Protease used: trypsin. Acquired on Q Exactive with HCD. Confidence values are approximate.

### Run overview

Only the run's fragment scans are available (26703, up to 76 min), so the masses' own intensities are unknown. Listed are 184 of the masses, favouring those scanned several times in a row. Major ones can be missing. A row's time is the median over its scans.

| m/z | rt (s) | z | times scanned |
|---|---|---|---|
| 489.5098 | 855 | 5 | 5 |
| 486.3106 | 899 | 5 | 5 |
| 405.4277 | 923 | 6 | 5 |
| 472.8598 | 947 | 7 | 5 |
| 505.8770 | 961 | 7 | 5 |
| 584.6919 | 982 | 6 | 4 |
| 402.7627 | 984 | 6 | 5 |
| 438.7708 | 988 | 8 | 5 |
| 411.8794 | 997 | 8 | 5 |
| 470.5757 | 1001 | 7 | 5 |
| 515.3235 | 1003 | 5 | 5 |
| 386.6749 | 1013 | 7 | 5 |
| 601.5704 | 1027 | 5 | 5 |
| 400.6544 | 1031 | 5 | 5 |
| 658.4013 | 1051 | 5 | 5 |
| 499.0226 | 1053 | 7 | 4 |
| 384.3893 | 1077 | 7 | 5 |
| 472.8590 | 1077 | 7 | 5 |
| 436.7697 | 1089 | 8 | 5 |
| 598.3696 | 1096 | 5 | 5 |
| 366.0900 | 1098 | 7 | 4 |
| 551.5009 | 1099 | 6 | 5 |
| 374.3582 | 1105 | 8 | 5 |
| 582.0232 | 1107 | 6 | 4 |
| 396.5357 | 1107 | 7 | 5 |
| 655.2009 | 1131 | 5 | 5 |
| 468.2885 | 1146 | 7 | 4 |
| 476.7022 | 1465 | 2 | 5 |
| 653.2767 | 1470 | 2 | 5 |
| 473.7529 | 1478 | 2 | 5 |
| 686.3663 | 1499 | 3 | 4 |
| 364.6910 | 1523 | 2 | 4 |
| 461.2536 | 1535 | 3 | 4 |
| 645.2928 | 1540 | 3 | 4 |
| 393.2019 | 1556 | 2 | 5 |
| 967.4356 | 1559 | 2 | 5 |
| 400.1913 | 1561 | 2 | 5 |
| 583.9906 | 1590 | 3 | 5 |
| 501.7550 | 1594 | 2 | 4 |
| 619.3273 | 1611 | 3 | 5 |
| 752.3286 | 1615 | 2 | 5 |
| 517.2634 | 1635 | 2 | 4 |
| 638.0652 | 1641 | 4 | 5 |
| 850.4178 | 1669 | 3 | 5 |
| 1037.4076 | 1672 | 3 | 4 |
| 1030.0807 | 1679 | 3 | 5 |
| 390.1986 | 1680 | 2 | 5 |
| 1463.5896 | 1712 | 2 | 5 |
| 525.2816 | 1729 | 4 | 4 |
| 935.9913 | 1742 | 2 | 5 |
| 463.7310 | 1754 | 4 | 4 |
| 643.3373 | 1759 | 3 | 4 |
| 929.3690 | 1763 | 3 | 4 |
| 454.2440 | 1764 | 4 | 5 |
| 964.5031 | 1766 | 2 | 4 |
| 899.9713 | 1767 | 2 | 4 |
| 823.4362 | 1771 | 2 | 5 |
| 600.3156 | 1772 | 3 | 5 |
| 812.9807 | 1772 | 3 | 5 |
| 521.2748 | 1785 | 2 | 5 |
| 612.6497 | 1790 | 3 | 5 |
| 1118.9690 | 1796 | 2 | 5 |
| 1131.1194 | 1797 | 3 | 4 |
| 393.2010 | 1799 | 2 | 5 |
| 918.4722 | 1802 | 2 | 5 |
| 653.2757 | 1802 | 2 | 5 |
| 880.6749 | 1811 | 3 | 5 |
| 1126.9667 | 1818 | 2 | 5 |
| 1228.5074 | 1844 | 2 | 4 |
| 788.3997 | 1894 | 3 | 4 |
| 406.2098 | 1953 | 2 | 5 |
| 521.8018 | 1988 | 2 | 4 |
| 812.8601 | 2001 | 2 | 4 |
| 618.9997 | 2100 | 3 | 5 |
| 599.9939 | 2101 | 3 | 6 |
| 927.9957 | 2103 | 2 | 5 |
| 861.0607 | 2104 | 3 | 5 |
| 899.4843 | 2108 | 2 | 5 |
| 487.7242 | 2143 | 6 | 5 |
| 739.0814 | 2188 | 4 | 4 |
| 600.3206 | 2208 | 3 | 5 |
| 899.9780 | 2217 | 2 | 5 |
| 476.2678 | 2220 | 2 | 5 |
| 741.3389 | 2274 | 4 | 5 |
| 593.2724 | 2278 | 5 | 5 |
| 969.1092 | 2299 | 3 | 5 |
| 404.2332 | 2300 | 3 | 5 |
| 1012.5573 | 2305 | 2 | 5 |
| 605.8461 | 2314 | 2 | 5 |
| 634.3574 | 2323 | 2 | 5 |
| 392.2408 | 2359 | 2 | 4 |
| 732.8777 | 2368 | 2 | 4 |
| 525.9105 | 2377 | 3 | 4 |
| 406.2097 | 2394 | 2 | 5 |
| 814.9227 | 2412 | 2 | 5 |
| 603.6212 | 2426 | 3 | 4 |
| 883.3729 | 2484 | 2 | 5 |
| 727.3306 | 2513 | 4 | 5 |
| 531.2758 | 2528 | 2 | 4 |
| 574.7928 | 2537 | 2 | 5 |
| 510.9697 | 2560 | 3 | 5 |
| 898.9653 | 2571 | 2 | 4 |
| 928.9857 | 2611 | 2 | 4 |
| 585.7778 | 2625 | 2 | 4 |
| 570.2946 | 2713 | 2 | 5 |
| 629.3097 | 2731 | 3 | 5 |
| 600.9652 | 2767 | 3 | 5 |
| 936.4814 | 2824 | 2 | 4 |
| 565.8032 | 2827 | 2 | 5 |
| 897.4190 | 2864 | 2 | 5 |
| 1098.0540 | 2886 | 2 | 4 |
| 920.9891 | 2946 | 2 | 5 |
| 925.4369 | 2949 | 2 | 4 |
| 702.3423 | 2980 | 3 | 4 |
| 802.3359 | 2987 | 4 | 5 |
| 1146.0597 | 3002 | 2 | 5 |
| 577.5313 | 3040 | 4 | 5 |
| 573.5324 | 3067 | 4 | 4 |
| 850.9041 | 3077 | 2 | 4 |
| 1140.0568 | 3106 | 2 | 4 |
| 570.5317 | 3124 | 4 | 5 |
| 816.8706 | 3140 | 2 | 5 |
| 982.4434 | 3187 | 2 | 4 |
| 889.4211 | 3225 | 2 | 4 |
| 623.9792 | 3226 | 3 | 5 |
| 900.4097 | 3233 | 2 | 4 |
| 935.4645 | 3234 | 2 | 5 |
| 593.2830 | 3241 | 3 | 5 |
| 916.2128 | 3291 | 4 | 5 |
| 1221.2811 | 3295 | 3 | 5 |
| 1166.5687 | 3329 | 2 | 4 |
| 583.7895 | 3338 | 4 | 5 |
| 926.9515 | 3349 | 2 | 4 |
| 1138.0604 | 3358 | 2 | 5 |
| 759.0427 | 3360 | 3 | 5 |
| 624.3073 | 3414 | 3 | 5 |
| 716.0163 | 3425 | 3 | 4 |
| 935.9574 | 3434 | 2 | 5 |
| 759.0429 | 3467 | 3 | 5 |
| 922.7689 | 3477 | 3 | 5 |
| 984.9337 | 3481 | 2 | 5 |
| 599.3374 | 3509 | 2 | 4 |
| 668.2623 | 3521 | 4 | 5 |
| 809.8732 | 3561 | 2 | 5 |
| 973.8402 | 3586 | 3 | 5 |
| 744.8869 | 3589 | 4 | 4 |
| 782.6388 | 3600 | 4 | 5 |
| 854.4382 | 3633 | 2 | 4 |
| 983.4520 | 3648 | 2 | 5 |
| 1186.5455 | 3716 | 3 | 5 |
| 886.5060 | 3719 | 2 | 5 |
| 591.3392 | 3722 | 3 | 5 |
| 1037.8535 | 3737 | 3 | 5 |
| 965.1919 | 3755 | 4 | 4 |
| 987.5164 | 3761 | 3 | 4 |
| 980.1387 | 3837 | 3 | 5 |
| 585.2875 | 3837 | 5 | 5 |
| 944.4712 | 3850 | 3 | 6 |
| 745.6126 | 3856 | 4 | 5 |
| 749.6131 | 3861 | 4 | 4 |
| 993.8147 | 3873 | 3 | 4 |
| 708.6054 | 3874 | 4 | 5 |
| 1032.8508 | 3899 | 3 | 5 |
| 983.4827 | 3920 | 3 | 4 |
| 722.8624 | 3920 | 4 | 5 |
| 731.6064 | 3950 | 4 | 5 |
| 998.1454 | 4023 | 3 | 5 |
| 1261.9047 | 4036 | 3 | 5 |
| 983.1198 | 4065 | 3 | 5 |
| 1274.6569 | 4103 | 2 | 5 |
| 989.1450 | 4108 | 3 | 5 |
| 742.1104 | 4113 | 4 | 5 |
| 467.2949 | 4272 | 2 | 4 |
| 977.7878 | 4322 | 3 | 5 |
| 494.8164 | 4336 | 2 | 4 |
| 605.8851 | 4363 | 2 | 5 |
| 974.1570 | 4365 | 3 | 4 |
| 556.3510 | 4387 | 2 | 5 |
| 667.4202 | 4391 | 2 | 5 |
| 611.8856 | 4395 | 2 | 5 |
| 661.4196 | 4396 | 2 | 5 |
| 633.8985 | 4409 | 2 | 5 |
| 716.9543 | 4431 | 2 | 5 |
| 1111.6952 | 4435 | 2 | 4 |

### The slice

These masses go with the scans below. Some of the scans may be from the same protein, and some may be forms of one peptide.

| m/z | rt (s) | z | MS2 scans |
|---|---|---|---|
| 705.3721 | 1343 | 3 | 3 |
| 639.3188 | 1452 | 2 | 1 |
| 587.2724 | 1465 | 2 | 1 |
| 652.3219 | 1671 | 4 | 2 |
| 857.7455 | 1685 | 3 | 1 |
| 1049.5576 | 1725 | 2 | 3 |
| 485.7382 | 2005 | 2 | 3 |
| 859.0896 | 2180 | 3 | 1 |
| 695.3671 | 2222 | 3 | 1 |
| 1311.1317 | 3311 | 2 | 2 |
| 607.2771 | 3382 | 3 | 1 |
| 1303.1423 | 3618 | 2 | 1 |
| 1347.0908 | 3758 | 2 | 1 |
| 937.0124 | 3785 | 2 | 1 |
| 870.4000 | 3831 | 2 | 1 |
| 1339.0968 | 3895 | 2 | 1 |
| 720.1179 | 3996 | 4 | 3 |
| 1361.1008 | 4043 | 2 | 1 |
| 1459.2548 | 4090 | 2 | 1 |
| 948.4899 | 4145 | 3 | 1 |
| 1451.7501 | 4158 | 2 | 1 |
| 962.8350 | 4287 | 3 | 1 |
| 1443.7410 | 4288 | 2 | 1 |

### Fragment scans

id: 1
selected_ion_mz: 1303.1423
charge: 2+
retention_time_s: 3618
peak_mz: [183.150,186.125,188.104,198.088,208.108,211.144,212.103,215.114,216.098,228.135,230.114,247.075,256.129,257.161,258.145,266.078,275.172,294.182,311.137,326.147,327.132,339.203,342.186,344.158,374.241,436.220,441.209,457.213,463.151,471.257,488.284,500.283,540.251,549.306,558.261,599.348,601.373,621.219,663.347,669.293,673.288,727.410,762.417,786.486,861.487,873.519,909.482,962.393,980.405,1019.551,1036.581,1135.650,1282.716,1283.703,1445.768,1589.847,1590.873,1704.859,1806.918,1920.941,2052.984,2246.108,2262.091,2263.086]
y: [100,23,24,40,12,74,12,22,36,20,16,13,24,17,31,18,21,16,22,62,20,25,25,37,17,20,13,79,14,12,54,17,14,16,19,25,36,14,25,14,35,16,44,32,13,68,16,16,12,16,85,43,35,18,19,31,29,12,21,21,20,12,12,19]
Call: NTQPIMDTDGSYFVYSK[Carbamidomethyl]LNVQK
Match probability: 90%
Runners-up: none
Marked peaks: 183.150 is int(PI-CO); 188.104 is a2; 198.088 is b2-H2O; 211.144 is int(PI); 212.103 is int(TQ-H2O); 216.098 is b2; 228.135 is int(LN); 230.114 is int(TQ); 247.075 is int(MD); 257.161 is y2-H2O; 258.145 is y2-NH3; 275.172 is y2; 311.137 is int(YF); 326.147 is b3-H2O; 327.132 is b3-NH3; 339.203 is int(QPI); 342.186 is int(PIM); 344.158 is b3; 374.241 is y3; 436.220 is int(YSK[Carbamidomethyl]); 441.209 is b4; 457.213 is int(PIMD); 463.151 is int(MDTD); 471.257 is y4-NH3; 488.284 is y4; 500.283 is int(SK[Carbamidomethyl]LN); 549.306 is int(YSK[Carbamidomethyl]L); 558.261 is int(PIMDT); 601.373 is y5; 673.288 is int(PIMDTD); 786.486 is y6; 873.519 is y7; 1019.551 is y8-NH3; 1036.581 is y8; 1135.650 is y9; 1282.716 is y10; 1589.847 is y13; 1704.859 is y14; 1920.941 is y16

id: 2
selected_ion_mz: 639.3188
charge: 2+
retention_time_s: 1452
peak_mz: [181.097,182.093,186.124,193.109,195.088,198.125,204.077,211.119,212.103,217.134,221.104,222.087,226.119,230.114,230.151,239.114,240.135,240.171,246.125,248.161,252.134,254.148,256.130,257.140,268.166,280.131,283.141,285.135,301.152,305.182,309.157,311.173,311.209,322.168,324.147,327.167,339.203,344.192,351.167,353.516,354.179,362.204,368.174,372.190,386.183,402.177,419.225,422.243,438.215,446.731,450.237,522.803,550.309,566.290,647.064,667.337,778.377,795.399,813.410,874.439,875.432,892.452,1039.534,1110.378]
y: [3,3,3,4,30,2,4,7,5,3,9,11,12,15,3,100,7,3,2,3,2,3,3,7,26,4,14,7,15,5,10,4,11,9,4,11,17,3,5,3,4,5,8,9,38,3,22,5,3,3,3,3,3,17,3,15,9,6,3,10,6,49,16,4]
Call: THFPQTFGGGTK
Match probability: 99%
Runners-up: none
Marked peaks: 198.125 is int(PQ-CO); 211.119 is a2; 212.103 is int(QT-H2O); 221.104 is b2-H2O; 226.119 is int(PQ); 230.114 is int(QT); 230.151 is y2-H2O; 239.114 is b2; 248.161 is y2; 257.140 is int(HF-CO); 285.135 is int(HF); 305.182 is y3; 309.157 is int(PQT-H2O); 327.167 is int(PQT); 344.192 is y4-H2O; 362.204 is y4; 368.174 is b3-H2O; 386.183 is b3; 419.225 is y5; 438.215 is y9-NH3 2+; 446.731 is y9 2+; 566.290 is y6; 667.337 is y7; 778.377 is y8-NH3; 795.399 is y8; 874.439 is y9-H2O; 875.432 is y9-NH3; 892.452 is y9

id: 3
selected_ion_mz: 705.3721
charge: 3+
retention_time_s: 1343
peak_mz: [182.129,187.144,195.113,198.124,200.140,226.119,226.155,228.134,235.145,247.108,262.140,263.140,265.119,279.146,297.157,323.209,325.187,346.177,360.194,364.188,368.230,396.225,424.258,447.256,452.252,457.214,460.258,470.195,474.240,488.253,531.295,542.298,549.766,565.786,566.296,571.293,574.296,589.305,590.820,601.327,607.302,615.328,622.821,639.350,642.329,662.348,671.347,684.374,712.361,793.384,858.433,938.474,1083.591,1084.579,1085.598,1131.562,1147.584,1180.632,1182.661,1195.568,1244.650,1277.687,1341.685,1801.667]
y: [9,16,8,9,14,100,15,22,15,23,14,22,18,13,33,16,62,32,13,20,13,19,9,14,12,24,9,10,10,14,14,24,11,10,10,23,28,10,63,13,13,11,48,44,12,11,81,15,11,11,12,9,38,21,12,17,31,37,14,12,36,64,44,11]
Call: APQVYTIPPPKEQM[Oxidation]AK[Carbamidomethyl]DK
Match probability: 40%
Runners-up: other, 60%
Marked peaks: 262.140 is y2; 279.146 is b3-H2O; 297.157 is b3; 323.209 is int(PPK); 325.187 is int(PQV); 346.177 is int(VYT-H2O); 364.188 is int(VYT); 368.230 is a4; 396.225 is b4; 447.256 is y3; 452.252 is int(PPKE); 488.253 is int(PQVY); 542.298 is y9-CH4SO 2+; 565.786 is y9-NH3 2+; 574.296 is y9 2+; 590.820 is y10-CH4SO 2+; 622.821 is y10 2+; 639.350 is y11-CH4SO 2+; 642.329 is b6-H2O; 662.348 is y11-H2O 2+; 671.347 is y11 2+; 793.384 is y6; 858.433 is y7-CH4SO; 1147.584 is y9; 1180.632 is y10-CH4SO; 1244.650 is y10; 1277.687 is y11-CH4SO; 1341.685 is y11

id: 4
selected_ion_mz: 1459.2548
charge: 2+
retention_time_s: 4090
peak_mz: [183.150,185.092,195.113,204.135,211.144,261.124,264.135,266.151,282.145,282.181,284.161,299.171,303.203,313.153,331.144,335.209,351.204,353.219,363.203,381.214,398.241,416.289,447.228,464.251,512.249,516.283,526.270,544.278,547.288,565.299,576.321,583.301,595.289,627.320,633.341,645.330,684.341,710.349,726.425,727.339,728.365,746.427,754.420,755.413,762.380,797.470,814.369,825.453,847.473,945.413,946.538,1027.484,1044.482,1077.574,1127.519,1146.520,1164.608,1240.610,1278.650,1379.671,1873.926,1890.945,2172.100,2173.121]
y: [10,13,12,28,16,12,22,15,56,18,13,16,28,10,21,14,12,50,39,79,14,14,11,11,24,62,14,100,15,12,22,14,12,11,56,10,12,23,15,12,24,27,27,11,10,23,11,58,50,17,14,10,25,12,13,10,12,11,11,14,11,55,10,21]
Call: unidentified

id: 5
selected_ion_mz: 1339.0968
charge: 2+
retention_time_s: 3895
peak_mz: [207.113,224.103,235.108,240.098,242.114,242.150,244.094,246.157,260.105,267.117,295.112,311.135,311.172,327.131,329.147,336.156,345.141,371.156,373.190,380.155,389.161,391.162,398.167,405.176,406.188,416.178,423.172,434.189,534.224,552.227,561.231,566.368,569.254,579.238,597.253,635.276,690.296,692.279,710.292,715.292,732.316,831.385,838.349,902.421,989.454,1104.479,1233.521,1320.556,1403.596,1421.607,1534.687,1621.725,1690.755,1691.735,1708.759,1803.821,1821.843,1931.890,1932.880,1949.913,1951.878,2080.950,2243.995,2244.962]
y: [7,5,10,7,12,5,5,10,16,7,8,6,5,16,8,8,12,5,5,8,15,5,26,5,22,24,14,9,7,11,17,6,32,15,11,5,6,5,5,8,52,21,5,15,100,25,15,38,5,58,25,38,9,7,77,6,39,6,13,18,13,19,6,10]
Call: SSSTAYMQLSSLTSEDSAVYYC[Carbamidomethyl]AR
Match probability: 99%
Runners-up: none
Marked peaks: 207.113 is int(AY-CO); 235.108 is int(AY); 242.150 is int(QL); 244.094 is b3-H2O; 246.157 is y2; 260.105 is int(MQ); 267.117 is int(YM-CO); 295.112 is int(YM); 336.156 is int(TAY); 345.141 is b4-H2O; 373.190 is int(MQL); 389.161 is y3-NH3; 406.188 is y3; 416.178 is b5-H2O; 423.172 is int(YMQ); 434.189 is b5; 552.227 is y4-NH3; 569.254 is y4; 579.238 is b6-H2O; 597.253 is b6; 715.292 is y5-NH3; 732.316 is y5; 831.385 is y6; 838.349 is b8-H2O; 902.421 is y7; 989.454 is y8; 1104.479 is y9; 1233.521 is y10; 1320.556 is y11; 1403.596 is y12-H2O; 1421.607 is y12; 1534.687 is y13; 1621.725 is y14; 1690.755 is y15-H2O; 1691.735 is y15-NH3; 1708.759 is y15; 1803.821 is y16-H2O; 1821.843 is y16; 1931.890 is y17-H2O; 1932.880 is y17-NH3; 1949.913 is y17; 2080.950 is y18; 2243.995 is y19

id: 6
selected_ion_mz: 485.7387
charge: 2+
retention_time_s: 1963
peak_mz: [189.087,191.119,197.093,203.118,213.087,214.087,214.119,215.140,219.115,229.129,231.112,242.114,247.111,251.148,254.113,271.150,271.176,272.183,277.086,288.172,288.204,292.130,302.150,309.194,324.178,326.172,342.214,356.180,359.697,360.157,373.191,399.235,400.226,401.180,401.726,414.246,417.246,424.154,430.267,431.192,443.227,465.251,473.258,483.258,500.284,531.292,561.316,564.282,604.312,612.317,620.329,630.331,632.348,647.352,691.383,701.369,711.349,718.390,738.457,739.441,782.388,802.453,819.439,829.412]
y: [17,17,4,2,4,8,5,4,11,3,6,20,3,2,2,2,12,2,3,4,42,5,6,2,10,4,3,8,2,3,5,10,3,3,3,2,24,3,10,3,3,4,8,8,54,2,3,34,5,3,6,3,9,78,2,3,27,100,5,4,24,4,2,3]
Call: STAYMELR
Match probability: 95%
Runners-up: none
Marked peaks: 189.087 is b2; 242.114 is b3-H2O; 271.176 is y2-NH3; 288.204 is y2; 356.180 is y5 2+; 399.235 is y3-H2O; 417.246 is y3; 424.154 is int(YME); 711.349 is y5; 782.388 is y6

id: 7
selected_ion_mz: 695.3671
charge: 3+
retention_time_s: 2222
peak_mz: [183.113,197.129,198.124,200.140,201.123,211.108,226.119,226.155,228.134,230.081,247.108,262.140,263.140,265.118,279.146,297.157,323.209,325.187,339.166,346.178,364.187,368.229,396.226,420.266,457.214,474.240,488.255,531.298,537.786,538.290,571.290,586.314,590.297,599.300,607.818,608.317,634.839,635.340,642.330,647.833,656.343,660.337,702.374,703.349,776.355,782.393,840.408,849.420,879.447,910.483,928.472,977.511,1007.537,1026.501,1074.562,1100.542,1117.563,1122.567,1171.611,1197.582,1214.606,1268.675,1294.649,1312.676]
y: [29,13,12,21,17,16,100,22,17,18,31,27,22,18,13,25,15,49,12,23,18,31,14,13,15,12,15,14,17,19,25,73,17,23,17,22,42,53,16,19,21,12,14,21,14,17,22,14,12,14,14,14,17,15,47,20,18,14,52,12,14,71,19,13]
Call: no reliable match

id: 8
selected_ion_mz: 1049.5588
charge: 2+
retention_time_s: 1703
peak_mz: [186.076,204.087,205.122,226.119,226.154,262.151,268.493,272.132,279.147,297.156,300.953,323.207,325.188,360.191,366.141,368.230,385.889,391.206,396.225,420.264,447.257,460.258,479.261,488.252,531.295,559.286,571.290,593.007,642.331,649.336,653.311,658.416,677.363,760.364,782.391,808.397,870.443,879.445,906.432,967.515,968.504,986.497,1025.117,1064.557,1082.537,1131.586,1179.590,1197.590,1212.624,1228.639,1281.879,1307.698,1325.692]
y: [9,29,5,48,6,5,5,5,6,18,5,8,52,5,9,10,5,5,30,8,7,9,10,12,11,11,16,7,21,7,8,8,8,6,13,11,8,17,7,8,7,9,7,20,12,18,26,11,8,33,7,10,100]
Call: APQVYTIPPPKEQMAK[Carbamidomethyl]DK
Match probability: 55%
Runners-up: APQVYTIPPPKEQMAKD[Carbamidomethyl]K, 15%; other, 30%
The site of the modification is ambiguous.
Marked peaks (best match): 226.119 is int(PQ); 226.154 is int(PK); 279.147 is b3-H2O; 297.156 is b3; 323.207 is int(PPK); 325.188 is int(PQV); 368.230 is a4; 396.225 is b4; 420.264 is int(PPPK); 447.257 is y3; 488.252 is int(PQVY); 531.295 is a5; 559.286 is b5; 642.331 is b6-H2O; 649.336 is y5; 677.363 is int(PPPKEQ); 760.364 is y6-NH3; 906.432 is y7; 1131.586 is y9; 1228.639 is y10; 1325.692 is y11

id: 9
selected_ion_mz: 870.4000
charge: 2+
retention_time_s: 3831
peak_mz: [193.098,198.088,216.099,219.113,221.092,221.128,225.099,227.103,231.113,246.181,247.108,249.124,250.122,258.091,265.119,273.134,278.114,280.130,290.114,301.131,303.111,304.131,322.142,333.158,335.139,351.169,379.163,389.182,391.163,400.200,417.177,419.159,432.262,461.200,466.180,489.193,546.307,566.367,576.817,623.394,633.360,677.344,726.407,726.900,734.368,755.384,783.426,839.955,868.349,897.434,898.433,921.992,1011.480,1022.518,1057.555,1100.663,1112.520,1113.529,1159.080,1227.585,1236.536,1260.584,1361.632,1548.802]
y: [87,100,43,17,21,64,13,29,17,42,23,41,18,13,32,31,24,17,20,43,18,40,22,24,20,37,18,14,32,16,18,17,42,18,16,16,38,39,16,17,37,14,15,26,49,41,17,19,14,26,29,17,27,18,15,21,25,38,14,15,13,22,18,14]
Call: ASGYTFTDYGMNWVK
Match probability: 90%
Runners-up: none
Marked peaks: 198.088 is b3-H2O; 216.099 is b3; 246.181 is y2; 303.111 is int(GMN); 304.131 is int(GYT-H2O); 322.142 is int(GYT); 351.169 is a4; 379.163 is b4; 400.200 is int(NWV); 432.262 is y3; 466.180 is int(YGMN); 489.193 is int(GMNW); 546.307 is y4; 677.344 is y5; 734.368 is y6; 897.434 is y7; 898.433 is y7 M+1; 1260.584 is y10; 1361.632 is y11

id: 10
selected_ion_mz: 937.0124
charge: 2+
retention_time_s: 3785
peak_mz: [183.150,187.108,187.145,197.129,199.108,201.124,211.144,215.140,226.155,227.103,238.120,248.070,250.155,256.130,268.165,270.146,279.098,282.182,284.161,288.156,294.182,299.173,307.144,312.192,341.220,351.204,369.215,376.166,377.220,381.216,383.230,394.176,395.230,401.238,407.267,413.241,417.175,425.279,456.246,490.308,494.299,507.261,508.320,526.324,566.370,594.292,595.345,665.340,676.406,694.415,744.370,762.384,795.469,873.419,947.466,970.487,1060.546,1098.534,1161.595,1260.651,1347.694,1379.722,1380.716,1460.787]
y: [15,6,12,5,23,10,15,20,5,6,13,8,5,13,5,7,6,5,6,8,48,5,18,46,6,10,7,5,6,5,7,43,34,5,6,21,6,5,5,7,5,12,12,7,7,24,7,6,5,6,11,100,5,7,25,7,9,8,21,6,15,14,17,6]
Call: TPLTLSVTIGQPASISC[Carbamidomethyl]K
Match probability: 99%
Runners-up: none
Marked peaks: 183.150 is int(PL-CO); 187.108 is int(SV); 187.145 is int(LT-CO); 197.129 is int(LT-H2O); 199.108 is b2; 201.124 is int(LS); 211.144 is int(PL); 215.140 is int(LT); 238.120 is int(PAS-H2O); 248.070 is int(SC[Carbamidomethyl]); 256.130 is int(PAS); 270.146 is int(SVT-H2O); 288.156 is int(SVT); 294.182 is b3-H2O; 299.173 is int(IGQ); 307.144 is y2; 312.192 is b3; 369.215 is int(PASI); 376.166 is y3-H2O; 394.176 is y3; 395.230 is b4-H2O; 401.238 is int(TLSV); 413.241 is b4; 425.279 is int(PLTL); 456.246 is int(PASIS); 507.261 is y4; 508.320 is b5-H2O; 526.324 is b5; 594.292 is y5; 595.345 is b6-H2O; 694.415 is b7-H2O; 744.370 is y7-H2O; 762.384 is y7; 795.469 is b8-H2O; 873.419 is y8-NH3; 947.466 is y9; 1060.546 is y10; 1161.595 is y11; 1260.651 is y12; 1347.694 is y13; 1460.787 is y14

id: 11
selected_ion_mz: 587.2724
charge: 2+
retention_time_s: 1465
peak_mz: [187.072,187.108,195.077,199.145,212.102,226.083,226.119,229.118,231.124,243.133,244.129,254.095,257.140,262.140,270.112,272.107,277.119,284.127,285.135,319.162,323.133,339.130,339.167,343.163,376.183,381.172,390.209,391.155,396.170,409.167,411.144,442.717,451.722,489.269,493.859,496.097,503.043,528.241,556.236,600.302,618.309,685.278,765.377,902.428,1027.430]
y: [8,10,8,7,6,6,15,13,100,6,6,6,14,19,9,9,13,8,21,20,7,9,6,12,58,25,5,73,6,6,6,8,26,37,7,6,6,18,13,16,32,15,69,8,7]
Call: [Gln->pyro-Glu]-QRC[Carbamidomethyl]QEGGDIK
Match probability: 75%
Runners-up: [Gln->pyro-Glu]-QRC[Carbamidomethyl]QEGGIDK, 10%
The order of two neighbouring residues is in doubt.
Marked peaks (best match): 343.163 is int(GGDI); 391.155 is b7-H2O 2+; 411.144 is b3-NH3; 489.269 is y5; 528.241 is a4; 556.236 is b4; 600.302 is y6-H2O; 618.309 is y6; 685.278 is b5; 1027.430 is b9

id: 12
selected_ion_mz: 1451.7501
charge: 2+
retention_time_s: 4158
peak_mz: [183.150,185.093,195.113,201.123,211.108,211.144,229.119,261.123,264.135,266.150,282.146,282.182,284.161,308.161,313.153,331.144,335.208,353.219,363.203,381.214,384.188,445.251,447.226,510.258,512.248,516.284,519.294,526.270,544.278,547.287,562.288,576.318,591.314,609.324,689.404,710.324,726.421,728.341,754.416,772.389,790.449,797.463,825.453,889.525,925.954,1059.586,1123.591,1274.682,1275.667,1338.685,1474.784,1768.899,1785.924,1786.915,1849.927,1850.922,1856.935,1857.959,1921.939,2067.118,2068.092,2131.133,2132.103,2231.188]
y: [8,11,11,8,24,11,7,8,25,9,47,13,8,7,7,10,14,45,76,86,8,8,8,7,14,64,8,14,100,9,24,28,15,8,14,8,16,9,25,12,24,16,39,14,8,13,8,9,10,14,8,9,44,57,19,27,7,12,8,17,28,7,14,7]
Call: [Delta:H(2)C(2)]-TTPPSVYPLAPGSAAQTNSM[Oxidation]VTLGC[Carbamidomethyl]LVK
Match probability: 40%
Runners-up: other, 60%
Marked peaks: 201.123 is a2; 211.108 is b2-H2O; 229.119 is b2; 308.161 is b3-H2O; 510.258 is b5; 519.294 is y4; 576.318 is y5; 591.314 is b6-H2O; 609.324 is b6; 689.404 is y6; 772.389 is b7; 790.449 is y7; 889.525 is y8; 1059.586 is y10-CH4SO; 1123.591 is y10; 1274.682 is y12-CH4SO; 1338.685 is y12; 1785.924 is y18-CH4SO; 1786.915 is y18-CH4SO M+1; 1849.927 is y18; 1850.922 is y18 M+1

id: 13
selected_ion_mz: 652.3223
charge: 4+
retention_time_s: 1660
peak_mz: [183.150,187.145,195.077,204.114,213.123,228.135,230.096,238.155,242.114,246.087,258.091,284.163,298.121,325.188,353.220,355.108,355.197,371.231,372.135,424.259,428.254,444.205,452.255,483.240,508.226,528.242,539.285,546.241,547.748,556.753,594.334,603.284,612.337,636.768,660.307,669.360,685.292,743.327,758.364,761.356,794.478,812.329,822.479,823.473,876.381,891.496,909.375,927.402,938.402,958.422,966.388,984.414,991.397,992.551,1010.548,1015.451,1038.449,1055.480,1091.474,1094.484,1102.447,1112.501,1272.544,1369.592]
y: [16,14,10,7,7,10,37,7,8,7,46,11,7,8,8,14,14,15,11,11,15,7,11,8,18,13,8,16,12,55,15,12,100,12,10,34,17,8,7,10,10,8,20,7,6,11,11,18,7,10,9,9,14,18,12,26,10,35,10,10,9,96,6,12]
Call: KLEPSGPISTINPC[Carbamidomethyl]PPC[Carbamidomethyl]K[Carbamidomethyl]EC[Carbamidomethyl]HK
Match probability: 60%
Runners-up: KLEPSGPISTINPC[Carbamidomethyl]PPC[Carbamidomethyl]KE[Carbamidomethyl]C[Carbamidomethyl]HK, 10%; other, 30%
The site of the modification is ambiguous.
Marked peaks (best match): 228.135 is int(IN); 230.096 is int(PC[Carbamidomethyl]-CO); 242.114 is int(PSG); 258.091 is int(PC[Carbamidomethyl]); 325.188 is int(INP); 353.220 is b3-H2O; 355.197 is b7 2+; 371.231 is b3; 372.135 is int(NPC[Carbamidomethyl]); 444.205 is y3; 452.255 is int(PSGPI); 508.226 is y7 2+; 539.285 is int(PSGPIS); 547.748 is y8-H2O 2+; 556.753 is y8 2+; 594.334 is b6-H2O; 612.337 is b6; 636.768 is y9 2+; 685.292 is y10 2+; 758.364 is y5; 794.478 is a8; 822.479 is b8; 891.496 is b9-H2O; 992.551 is b10-H2O; 1010.548 is b10; 1015.451 is y7; 1094.484 is y8-H2O; 1112.501 is y8; 1272.544 is y9; 1369.592 is y10

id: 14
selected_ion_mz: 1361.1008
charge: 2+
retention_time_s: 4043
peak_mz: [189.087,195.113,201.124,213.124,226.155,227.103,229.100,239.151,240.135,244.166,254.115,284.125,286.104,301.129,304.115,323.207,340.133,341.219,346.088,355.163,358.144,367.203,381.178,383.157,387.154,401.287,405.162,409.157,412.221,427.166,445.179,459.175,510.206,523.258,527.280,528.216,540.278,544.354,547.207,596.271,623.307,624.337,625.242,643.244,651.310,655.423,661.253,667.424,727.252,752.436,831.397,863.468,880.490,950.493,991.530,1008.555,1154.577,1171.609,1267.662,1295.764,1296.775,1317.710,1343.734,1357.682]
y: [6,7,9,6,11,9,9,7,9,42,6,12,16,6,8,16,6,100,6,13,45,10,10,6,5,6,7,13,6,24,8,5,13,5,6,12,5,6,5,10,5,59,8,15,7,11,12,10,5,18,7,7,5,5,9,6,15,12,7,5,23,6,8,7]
Call: C[Pyro-carbamidomethyl]ITSTDIDDDMNWYQQKPGEPPK
Match probability: 70%
Runners-up: other, 30%
Marked peaks: 189.087 is int(TS); 195.113 is int(PP); 226.155 is y2-H2O; 227.103 is int(EP); 229.100 is a2; 244.166 is y2; 284.125 is int(PGE); 286.104 is int(STD-H2O); 301.129 is int(NW); 304.115 is int(STD); 323.207 is y3-H2O; 340.133 is b3-H2O; 341.219 is y3; 346.088 is int(DDD); 358.144 is b3; 381.178 is int(PGEP); 405.162 is int(TSTD); 412.221 is int(KPGE); 427.166 is b4-H2O; 445.179 is b4; 459.175 is int(DIDD); 527.280 is y5; 528.216 is b5-H2O; 624.337 is y6; 643.244 is b6-H2O; 661.253 is b6; 752.436 is y7; 863.468 is y8-NH3; 880.490 is y8; 991.530 is y9-NH3; 1008.555 is y9; 1154.577 is y10-NH3; 1171.609 is y10; 1357.682 is y11

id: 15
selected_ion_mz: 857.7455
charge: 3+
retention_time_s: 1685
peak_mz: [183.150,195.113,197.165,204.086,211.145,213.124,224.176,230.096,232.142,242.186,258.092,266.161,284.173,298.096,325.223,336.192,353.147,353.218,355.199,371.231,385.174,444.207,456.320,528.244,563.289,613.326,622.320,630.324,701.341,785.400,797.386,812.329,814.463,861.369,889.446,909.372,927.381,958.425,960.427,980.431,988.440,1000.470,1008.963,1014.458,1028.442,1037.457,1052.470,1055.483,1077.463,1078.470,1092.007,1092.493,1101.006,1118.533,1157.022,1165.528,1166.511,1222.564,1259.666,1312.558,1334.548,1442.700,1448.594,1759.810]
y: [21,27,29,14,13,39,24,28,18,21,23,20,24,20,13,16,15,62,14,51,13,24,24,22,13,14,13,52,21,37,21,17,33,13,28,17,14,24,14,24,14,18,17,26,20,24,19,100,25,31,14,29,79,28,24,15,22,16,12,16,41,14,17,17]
Call: no peptide assigned

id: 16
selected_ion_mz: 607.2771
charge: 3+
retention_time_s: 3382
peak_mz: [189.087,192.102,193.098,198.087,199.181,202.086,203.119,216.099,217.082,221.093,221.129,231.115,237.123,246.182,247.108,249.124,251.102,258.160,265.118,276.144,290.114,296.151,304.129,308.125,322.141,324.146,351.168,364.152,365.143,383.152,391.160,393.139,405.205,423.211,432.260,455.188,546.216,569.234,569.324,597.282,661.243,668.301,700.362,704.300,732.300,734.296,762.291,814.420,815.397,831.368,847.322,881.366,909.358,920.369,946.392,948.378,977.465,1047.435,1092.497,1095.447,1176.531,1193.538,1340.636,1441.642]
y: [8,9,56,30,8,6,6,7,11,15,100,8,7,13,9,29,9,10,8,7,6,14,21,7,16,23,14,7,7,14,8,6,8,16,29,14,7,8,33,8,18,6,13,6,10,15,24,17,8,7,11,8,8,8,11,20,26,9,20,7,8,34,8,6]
Call: ASGYTFTDYNMHWVK
Match probability: 99%
Runners-up: none
Marked peaks: 198.087 is b3-H2O; 216.099 is b3; 246.182 is y2; 290.114 is int(SGY-H2O); 304.129 is int(GYT-H2O); 308.125 is int(SGY); 322.141 is int(GYT); 364.152 is int(FTD); 383.152 is int(NMH); 393.139 is int(DYN); 432.260 is y3; 455.188 is int(MHW); 546.216 is int(YNMH); 569.234 is int(NMHW); 569.324 is y4; 597.282 is y9 2+; 700.362 is y5; 831.368 is y13 2+; 977.465 is y7; 1092.497 is y8; 1176.531 is y9-NH3; 1193.538 is y9; 1441.642 is y11

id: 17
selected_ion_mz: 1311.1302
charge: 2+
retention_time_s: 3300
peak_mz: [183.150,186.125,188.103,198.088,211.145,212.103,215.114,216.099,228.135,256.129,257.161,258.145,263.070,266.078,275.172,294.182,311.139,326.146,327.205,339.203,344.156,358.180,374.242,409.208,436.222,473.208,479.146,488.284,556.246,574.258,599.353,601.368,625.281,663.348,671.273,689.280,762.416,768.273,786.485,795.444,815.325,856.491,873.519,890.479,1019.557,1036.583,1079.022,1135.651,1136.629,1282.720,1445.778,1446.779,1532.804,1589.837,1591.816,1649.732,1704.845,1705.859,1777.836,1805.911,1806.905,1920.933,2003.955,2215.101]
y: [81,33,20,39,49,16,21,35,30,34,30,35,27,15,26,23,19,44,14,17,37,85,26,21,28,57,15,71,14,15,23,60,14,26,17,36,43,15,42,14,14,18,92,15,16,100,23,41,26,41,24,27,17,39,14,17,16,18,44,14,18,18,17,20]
Compared with scan 1, this peptide measures about 15.98 Da heavier. The peaks in common include scan 1's y5, y6, y7, y8, y9, y10, y13 and y16.
Call: NTQPIM[Oxidation]DTDGSYFVYSK[Carbamidomethyl]LNVQK
Match probability: 85%
Runners-up: other, 15%
Marked peaks: 183.150 is int(PI-CO); 188.103 is a2; 198.088 is b2-H2O; 211.145 is int(PI); 216.099 is b2; 228.135 is int(LN); 257.161 is y2-H2O; 258.145 is y2-NH3; 263.070 is int(M[Oxidation]D); 275.172 is y2; 311.139 is int(YF); 326.146 is b3-H2O; 327.205 is int(LNV); 339.203 is int(QPI); 344.156 is b3; 358.180 is int(PIM[Oxidation]); 374.242 is y3; 436.222 is int(YSK[Carbamidomethyl]); 473.208 is int(PIM[Oxidation]D); 479.146 is int(M[Oxidation]DTD); 488.284 is y4; 574.258 is int(PIM[Oxidation]DT); 601.368 is y5; 689.280 is int(PIM[Oxidation]DTD); 786.485 is y6; 856.491 is y7-NH3; 873.519 is y7; 1019.557 is y8-NH3; 1036.583 is y8; 1135.651 is y9; 1282.720 is y10; 1445.778 is y11; 1446.779 is y11 M+1; 1532.804 is y12; 1589.837 is y13; 1805.911 is y15; 1806.905 is y15 M+1; 1920.933 is y16

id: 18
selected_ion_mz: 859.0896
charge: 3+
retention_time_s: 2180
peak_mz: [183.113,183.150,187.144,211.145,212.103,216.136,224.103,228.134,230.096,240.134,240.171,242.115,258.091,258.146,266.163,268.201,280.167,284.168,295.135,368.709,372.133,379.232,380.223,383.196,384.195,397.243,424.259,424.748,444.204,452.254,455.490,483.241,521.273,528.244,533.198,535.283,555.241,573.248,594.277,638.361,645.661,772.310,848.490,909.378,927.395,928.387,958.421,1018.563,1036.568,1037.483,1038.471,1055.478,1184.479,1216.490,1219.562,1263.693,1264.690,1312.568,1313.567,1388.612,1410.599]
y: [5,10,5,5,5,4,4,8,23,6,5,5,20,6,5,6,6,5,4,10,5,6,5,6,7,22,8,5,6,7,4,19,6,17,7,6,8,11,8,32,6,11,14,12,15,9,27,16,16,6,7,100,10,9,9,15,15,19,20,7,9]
Call: [Delta:H(2)C(2)]-KLEPSGPISTINPC[Carbamidomethyl]PPC[Carbamidomethyl]KEC[Carbamidomethyl]HK
Match probability: 90%
Runners-up: none
Marked peaks: 183.150 is int(PI-CO); 211.145 is int(PI); 212.103 is int(NP); 224.103 is int(PSG-H2O); 228.134 is int(IN); 230.096 is int(PC[Carbamidomethyl]-CO); 240.134 is int(KE-H2O); 242.115 is int(PSG); 258.091 is int(PC[Carbamidomethyl]); 258.146 is int(KE); 266.163 is y2-H2O; 268.201 is b2; 284.168 is y2; 372.133 is int(NPC[Carbamidomethyl]); 379.232 is b3-H2O; 380.223 is b3-NH3; 397.243 is b3; 424.748 is b8 2+; 444.204 is y3; 452.254 is int(PSGPI); 483.241 is int(PPC[Carbamidomethyl]K); 528.244 is y8 2+; 555.241 is y4-H2O; 573.248 is y4; 638.361 is b6; 772.310 is int(PPC[Carbamidomethyl]KEC[Carbamidomethyl]); 848.490 is b8; 958.421 is y7; 1018.563 is b10-H2O; 1036.568 is b10; 1037.483 is y8-H2O; 1055.478 is y8; 1263.693 is b12; 1264.690 is b12 M+1; 1312.568 is y10; 1313.567 is y10 M+1

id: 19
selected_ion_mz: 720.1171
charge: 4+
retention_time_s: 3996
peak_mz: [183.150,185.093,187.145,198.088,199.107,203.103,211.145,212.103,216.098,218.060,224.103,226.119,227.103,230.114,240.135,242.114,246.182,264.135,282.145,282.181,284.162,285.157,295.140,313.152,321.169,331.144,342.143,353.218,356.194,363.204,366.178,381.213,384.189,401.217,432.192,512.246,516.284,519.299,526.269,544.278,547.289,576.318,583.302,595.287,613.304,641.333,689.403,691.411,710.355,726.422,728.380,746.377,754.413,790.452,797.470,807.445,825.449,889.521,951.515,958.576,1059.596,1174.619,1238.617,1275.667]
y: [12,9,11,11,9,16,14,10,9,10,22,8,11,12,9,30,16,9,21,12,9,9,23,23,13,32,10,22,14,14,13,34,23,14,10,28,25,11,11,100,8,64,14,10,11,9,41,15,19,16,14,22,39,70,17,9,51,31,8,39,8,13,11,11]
Call: TTPPSVYPLAPGSAAQTN[Deamidated]SM[Oxidation]VTLGC[Carbamidomethyl]LVK
Match probability: 75%
Runners-up: TTPPSVYPLAPGSAAQ[Deamidated]TNSM[Oxidation]VTLGC[Carbamidomethyl]LVK, 5%; other, 20%
The site of the modification is ambiguous.
Marked peaks (best match): 185.093 is b2-H2O; 198.088 is int(GSA-H2O); 203.103 is b2; 212.103 is int(SAA-H2O); 216.098 is int(GSA); 224.103 is int(PGS-H2O); 226.119 is int(APG); 230.114 is int(SAA); 242.114 is int(PGS); 246.182 is y2; 282.145 is b3-H2O; 282.181 is int(PLA); 284.162 is int(PSV); 313.152 is int(APGS); 331.144 is int(LGC[Carbamidomethyl]); 381.213 is int(PPSV); 384.189 is int(PGSAA); 432.192 is int(TLGC[Carbamidomethyl]); 512.246 is int(PGSAAQ); 519.299 is y4; 544.278 is int(PPSVY); 576.318 is y5; 641.333 is int(PPSVYP); 689.403 is y6; 746.377 is b7; 790.452 is y7; 889.521 is y8; 1059.596 is y10-CH4SO; 1174.619 is y11-CH4SO; 1238.617 is y11; 1275.667 is y12-CH4SO

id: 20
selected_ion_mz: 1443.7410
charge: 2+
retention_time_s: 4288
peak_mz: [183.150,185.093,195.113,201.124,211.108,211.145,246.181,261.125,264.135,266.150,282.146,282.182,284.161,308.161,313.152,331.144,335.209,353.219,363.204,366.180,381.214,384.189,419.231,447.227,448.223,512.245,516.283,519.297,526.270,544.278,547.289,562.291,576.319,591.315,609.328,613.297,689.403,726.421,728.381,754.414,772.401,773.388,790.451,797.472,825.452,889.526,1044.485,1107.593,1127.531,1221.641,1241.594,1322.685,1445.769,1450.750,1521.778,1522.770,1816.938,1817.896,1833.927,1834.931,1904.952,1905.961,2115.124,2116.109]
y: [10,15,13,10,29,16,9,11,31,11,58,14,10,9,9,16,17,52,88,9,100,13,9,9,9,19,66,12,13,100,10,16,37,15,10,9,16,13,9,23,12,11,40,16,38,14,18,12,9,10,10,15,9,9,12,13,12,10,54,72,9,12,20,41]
Call: [Delta:H(2)C(2)]-TTPPSVYPLAPGSAAQTNSMVTLGC[Carbamidomethyl]LVK
Match probability: 70%
Runners-up: other, 30%
Marked peaks: 201.124 is a2; 211.108 is b2-H2O; 246.181 is y2; 264.135 is int(PPS-H2O); 266.150 is int(PSV-H2O); 282.146 is int(PPS); 282.182 is int(PLA); 284.161 is int(PSV); 308.161 is b3-H2O; 313.152 is int(APGS); 331.144 is int(LGC[Carbamidomethyl]); 381.214 is int(PPSV); 384.189 is int(PGSAA); 447.227 is int(PSVY); 512.245 is int(PGSAAQ); 519.297 is y4; 544.278 is int(PPSVY); 576.319 is y5; 591.315 is b6-H2O; 609.328 is b6; 689.403 is y6; 790.451 is y7; 889.526 is y8; 1107.593 is y10; 1221.641 is y11; 1322.685 is y12; 1450.750 is y13; 1521.778 is y14; 1522.770 is y14 M+1; 1833.927 is y18; 1834.931 is y18 M+1; 1904.952 is y19; 1905.961 is y19 M+1; 2115.124 is y21

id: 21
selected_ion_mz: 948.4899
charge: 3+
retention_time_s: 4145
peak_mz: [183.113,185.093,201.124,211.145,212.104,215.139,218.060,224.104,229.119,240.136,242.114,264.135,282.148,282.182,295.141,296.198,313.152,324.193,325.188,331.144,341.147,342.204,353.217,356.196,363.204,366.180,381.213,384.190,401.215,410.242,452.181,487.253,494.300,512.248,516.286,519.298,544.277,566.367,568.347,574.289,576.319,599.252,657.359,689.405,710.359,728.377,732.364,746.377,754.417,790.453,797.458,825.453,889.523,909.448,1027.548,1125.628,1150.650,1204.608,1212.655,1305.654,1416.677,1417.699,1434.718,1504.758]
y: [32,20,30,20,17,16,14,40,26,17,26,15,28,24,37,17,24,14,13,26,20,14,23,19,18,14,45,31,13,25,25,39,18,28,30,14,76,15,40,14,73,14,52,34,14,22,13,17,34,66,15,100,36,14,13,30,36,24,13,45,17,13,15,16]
Call: TTPPSVYPLAPGSAAQTN[Ammonia-loss]SMVTLGC[Carbamidomethyl]LVK
Match probability: 35%
Runners-up: other, 65%
Marked peaks: 185.093 is b2-H2O; 224.104 is int(PGS-H2O); 242.114 is int(PGS); 282.148 is b3-H2O; 282.182 is int(PLA); 313.152 is int(APGS); 331.144 is int(LGC[Carbamidomethyl]); 381.213 is int(PPSV); 384.190 is int(PGSAA); 512.248 is int(PGSAAQ); 519.298 is y4; 544.277 is int(PPSVY); 576.319 is y5; 657.359 is int(PSVYPL); 689.405 is y6; 746.377 is b7; 790.453 is y7; 889.523 is y8; 1027.548 is b10; 1204.608 is y11; 1305.654 is y12; 1504.758 is y14

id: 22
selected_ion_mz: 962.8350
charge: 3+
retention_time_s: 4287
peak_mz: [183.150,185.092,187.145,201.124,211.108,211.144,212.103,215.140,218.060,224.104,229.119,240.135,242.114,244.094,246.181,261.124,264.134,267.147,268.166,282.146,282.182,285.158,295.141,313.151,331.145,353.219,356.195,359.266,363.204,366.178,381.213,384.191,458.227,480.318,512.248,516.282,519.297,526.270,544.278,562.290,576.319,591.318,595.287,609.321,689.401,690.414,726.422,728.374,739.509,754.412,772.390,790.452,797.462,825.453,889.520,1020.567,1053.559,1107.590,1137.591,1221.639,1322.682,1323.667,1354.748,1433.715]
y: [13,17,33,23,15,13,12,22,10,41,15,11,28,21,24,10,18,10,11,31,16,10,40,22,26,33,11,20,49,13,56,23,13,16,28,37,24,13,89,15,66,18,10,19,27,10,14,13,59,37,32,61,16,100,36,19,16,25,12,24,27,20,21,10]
Call: [Delta:H(2)C(2)]-TTPPSVYPLAPGSAAQTNSMVTLGC[Carbamidomethyl]LVK
Match probability: 75%
Runners-up: other, 25%
Marked peaks: 201.124 is a2; 211.108 is b2-H2O; 224.104 is int(PGS-H2O); 229.119 is b2; 242.114 is int(PGS); 246.181 is y2; 264.134 is int(PPS-H2O); 282.146 is int(PPS); 282.182 is int(PLA); 313.151 is int(APGS); 331.145 is int(LGC[Carbamidomethyl]); 359.266 is y3; 381.213 is int(PPSV); 384.191 is int(PGSAA); 512.248 is int(PGSAAQ); 519.297 is y4; 544.278 is int(PPSVY); 576.319 is y5; 591.318 is b6-H2O; 609.321 is b6; 689.401 is y6; 772.390 is b7; 790.452 is y7; 889.520 is y8; 1020.567 is y9; 1053.559 is b10; 1107.590 is y10; 1221.639 is y11; 1322.682 is y12; 1433.715 is y13-NH3

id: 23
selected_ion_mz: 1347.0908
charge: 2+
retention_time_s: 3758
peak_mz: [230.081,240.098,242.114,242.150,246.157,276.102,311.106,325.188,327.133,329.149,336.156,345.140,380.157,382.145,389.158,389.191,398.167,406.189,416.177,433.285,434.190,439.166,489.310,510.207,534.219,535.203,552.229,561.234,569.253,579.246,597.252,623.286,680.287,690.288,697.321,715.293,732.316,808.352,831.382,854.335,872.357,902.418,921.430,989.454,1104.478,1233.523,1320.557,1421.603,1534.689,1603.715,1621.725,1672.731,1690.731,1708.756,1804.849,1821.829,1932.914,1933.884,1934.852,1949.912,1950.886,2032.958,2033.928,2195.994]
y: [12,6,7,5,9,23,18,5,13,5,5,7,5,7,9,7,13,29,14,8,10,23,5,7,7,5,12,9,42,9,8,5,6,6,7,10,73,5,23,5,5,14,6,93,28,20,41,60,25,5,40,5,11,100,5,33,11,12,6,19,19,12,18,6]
Compared with scan 5, the neutral mass is about 15.99 Da heavier. Recurring here: that scan's y10, y11, y12, y13, y14, y15, y16 and y17.
Call: SSSTAYM[Oxidation]QLSSLTSEDSAVYYC[Carbamidomethyl]AR
Match probability: 99%
Runners-up: none
Marked peaks: 242.150 is int(QL); 246.157 is y2; 276.102 is int(M[Oxidation]Q); 311.106 is int(YM[Oxidation]); 327.133 is int(YY); 336.156 is int(TAY); 345.140 is b4-H2O; 382.145 is int(AYM[Oxidation]); 389.158 is y3-NH3; 406.189 is y3; 416.177 is b5-H2O; 434.190 is b5; 439.166 is int(YM[Oxidation]Q); 510.207 is int(AYM[Oxidation]Q); 552.229 is y4-NH3; 569.253 is y4; 579.246 is b6-H2O; 597.252 is b6; 680.287 is b7-CH4SO; 715.293 is y5-NH3; 732.316 is y5; 808.352 is b8-CH4SO; 831.382 is y6; 854.335 is b8-H2O; 872.357 is b8; 902.418 is y7; 921.430 is b9-CH4SO; 989.454 is y8; 1104.478 is y9; 1233.523 is y10; 1320.557 is y11; 1421.603 is y12; 1534.689 is y13; 1603.715 is y14-H2O; 1621.725 is y14; 1690.731 is y15-H2O; 1708.756 is y15; 1821.829 is y16; 1949.912 is y17; 2195.994 is y19-CH4SO

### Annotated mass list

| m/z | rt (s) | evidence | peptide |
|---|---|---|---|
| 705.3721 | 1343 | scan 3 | APQVYTIPPPKEQM[Oxidation]AK[Carbamidomethyl]DK (only a guess) |
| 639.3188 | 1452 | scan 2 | THFPQTFGGGTK |
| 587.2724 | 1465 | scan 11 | [Gln->pyro-Glu]-QRC[Carbamidomethyl]QEGGDIK (uncertain) |
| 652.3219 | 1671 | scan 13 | KLEPSGPISTINPC[Carbamidomethyl]PPC[Carbamidomethyl]K[Carbamidomethyl]EC[Carbamidomethyl]HK (uncertain) |
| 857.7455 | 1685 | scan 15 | unknown |
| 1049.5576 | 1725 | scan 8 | APQVYTIPPPKEQMAK[Carbamidomethyl]DK (uncertain) |
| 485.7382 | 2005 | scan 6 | STAYMELR |
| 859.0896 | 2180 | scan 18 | [Delta:H(2)C(2)]-KLEPSGPISTINPC[Carbamidomethyl]PPC[Carbamidomethyl]KEC[Carbamidomethyl]HK |
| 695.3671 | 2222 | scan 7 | unknown |
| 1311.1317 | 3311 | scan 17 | NTQPIM[Oxidation]DTDGSYFVYSK[Carbamidomethyl]LNVQK |
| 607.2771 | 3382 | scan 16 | ASGYTFTDYNMHWVK |
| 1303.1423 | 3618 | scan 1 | NTQPIMDTDGSYFVYSK[Carbamidomethyl]LNVQK |
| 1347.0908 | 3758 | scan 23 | SSSTAYM[Oxidation]QLSSLTSEDSAVYYC[Carbamidomethyl]AR |
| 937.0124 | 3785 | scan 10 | TPLTLSVTIGQPASISC[Carbamidomethyl]K |
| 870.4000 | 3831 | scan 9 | ASGYTFTDYGMNWVK |
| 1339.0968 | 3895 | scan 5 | SSSTAYMQLSSLTSEDSAVYYC[Carbamidomethyl]AR |
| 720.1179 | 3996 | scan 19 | TTPPSVYPLAPGSAAQTN[Deamidated]SM[Oxidation]VTLGC[Carbamidomethyl]LVK (uncertain) |
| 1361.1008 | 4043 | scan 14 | C[Pyro-carbamidomethyl]ITSTDIDDDMNWYQQKPGEPPK (uncertain) |
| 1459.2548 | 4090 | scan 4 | unknown |
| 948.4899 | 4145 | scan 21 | TTPPSVYPLAPGSAAQTN[Ammonia-loss]SMVTLGC[Carbamidomethyl]LVK (only a guess) |
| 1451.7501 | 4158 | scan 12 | [Delta:H(2)C(2)]-TTPPSVYPLAPGSAAQTNSM[Oxidation]VTLGC[Carbamidomethyl]LVK (only a guess) |
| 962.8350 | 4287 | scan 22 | [Delta:H(2)C(2)]-TTPPSVYPLAPGSAAQTNSMVTLGC[Carbamidomethyl]LVK (uncertain) |
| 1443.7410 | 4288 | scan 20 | [Delta:H(2)C(2)]-TTPPSVYPLAPGSAAQTNSMVTLGC[Carbamidomethyl]LVK (uncertain) |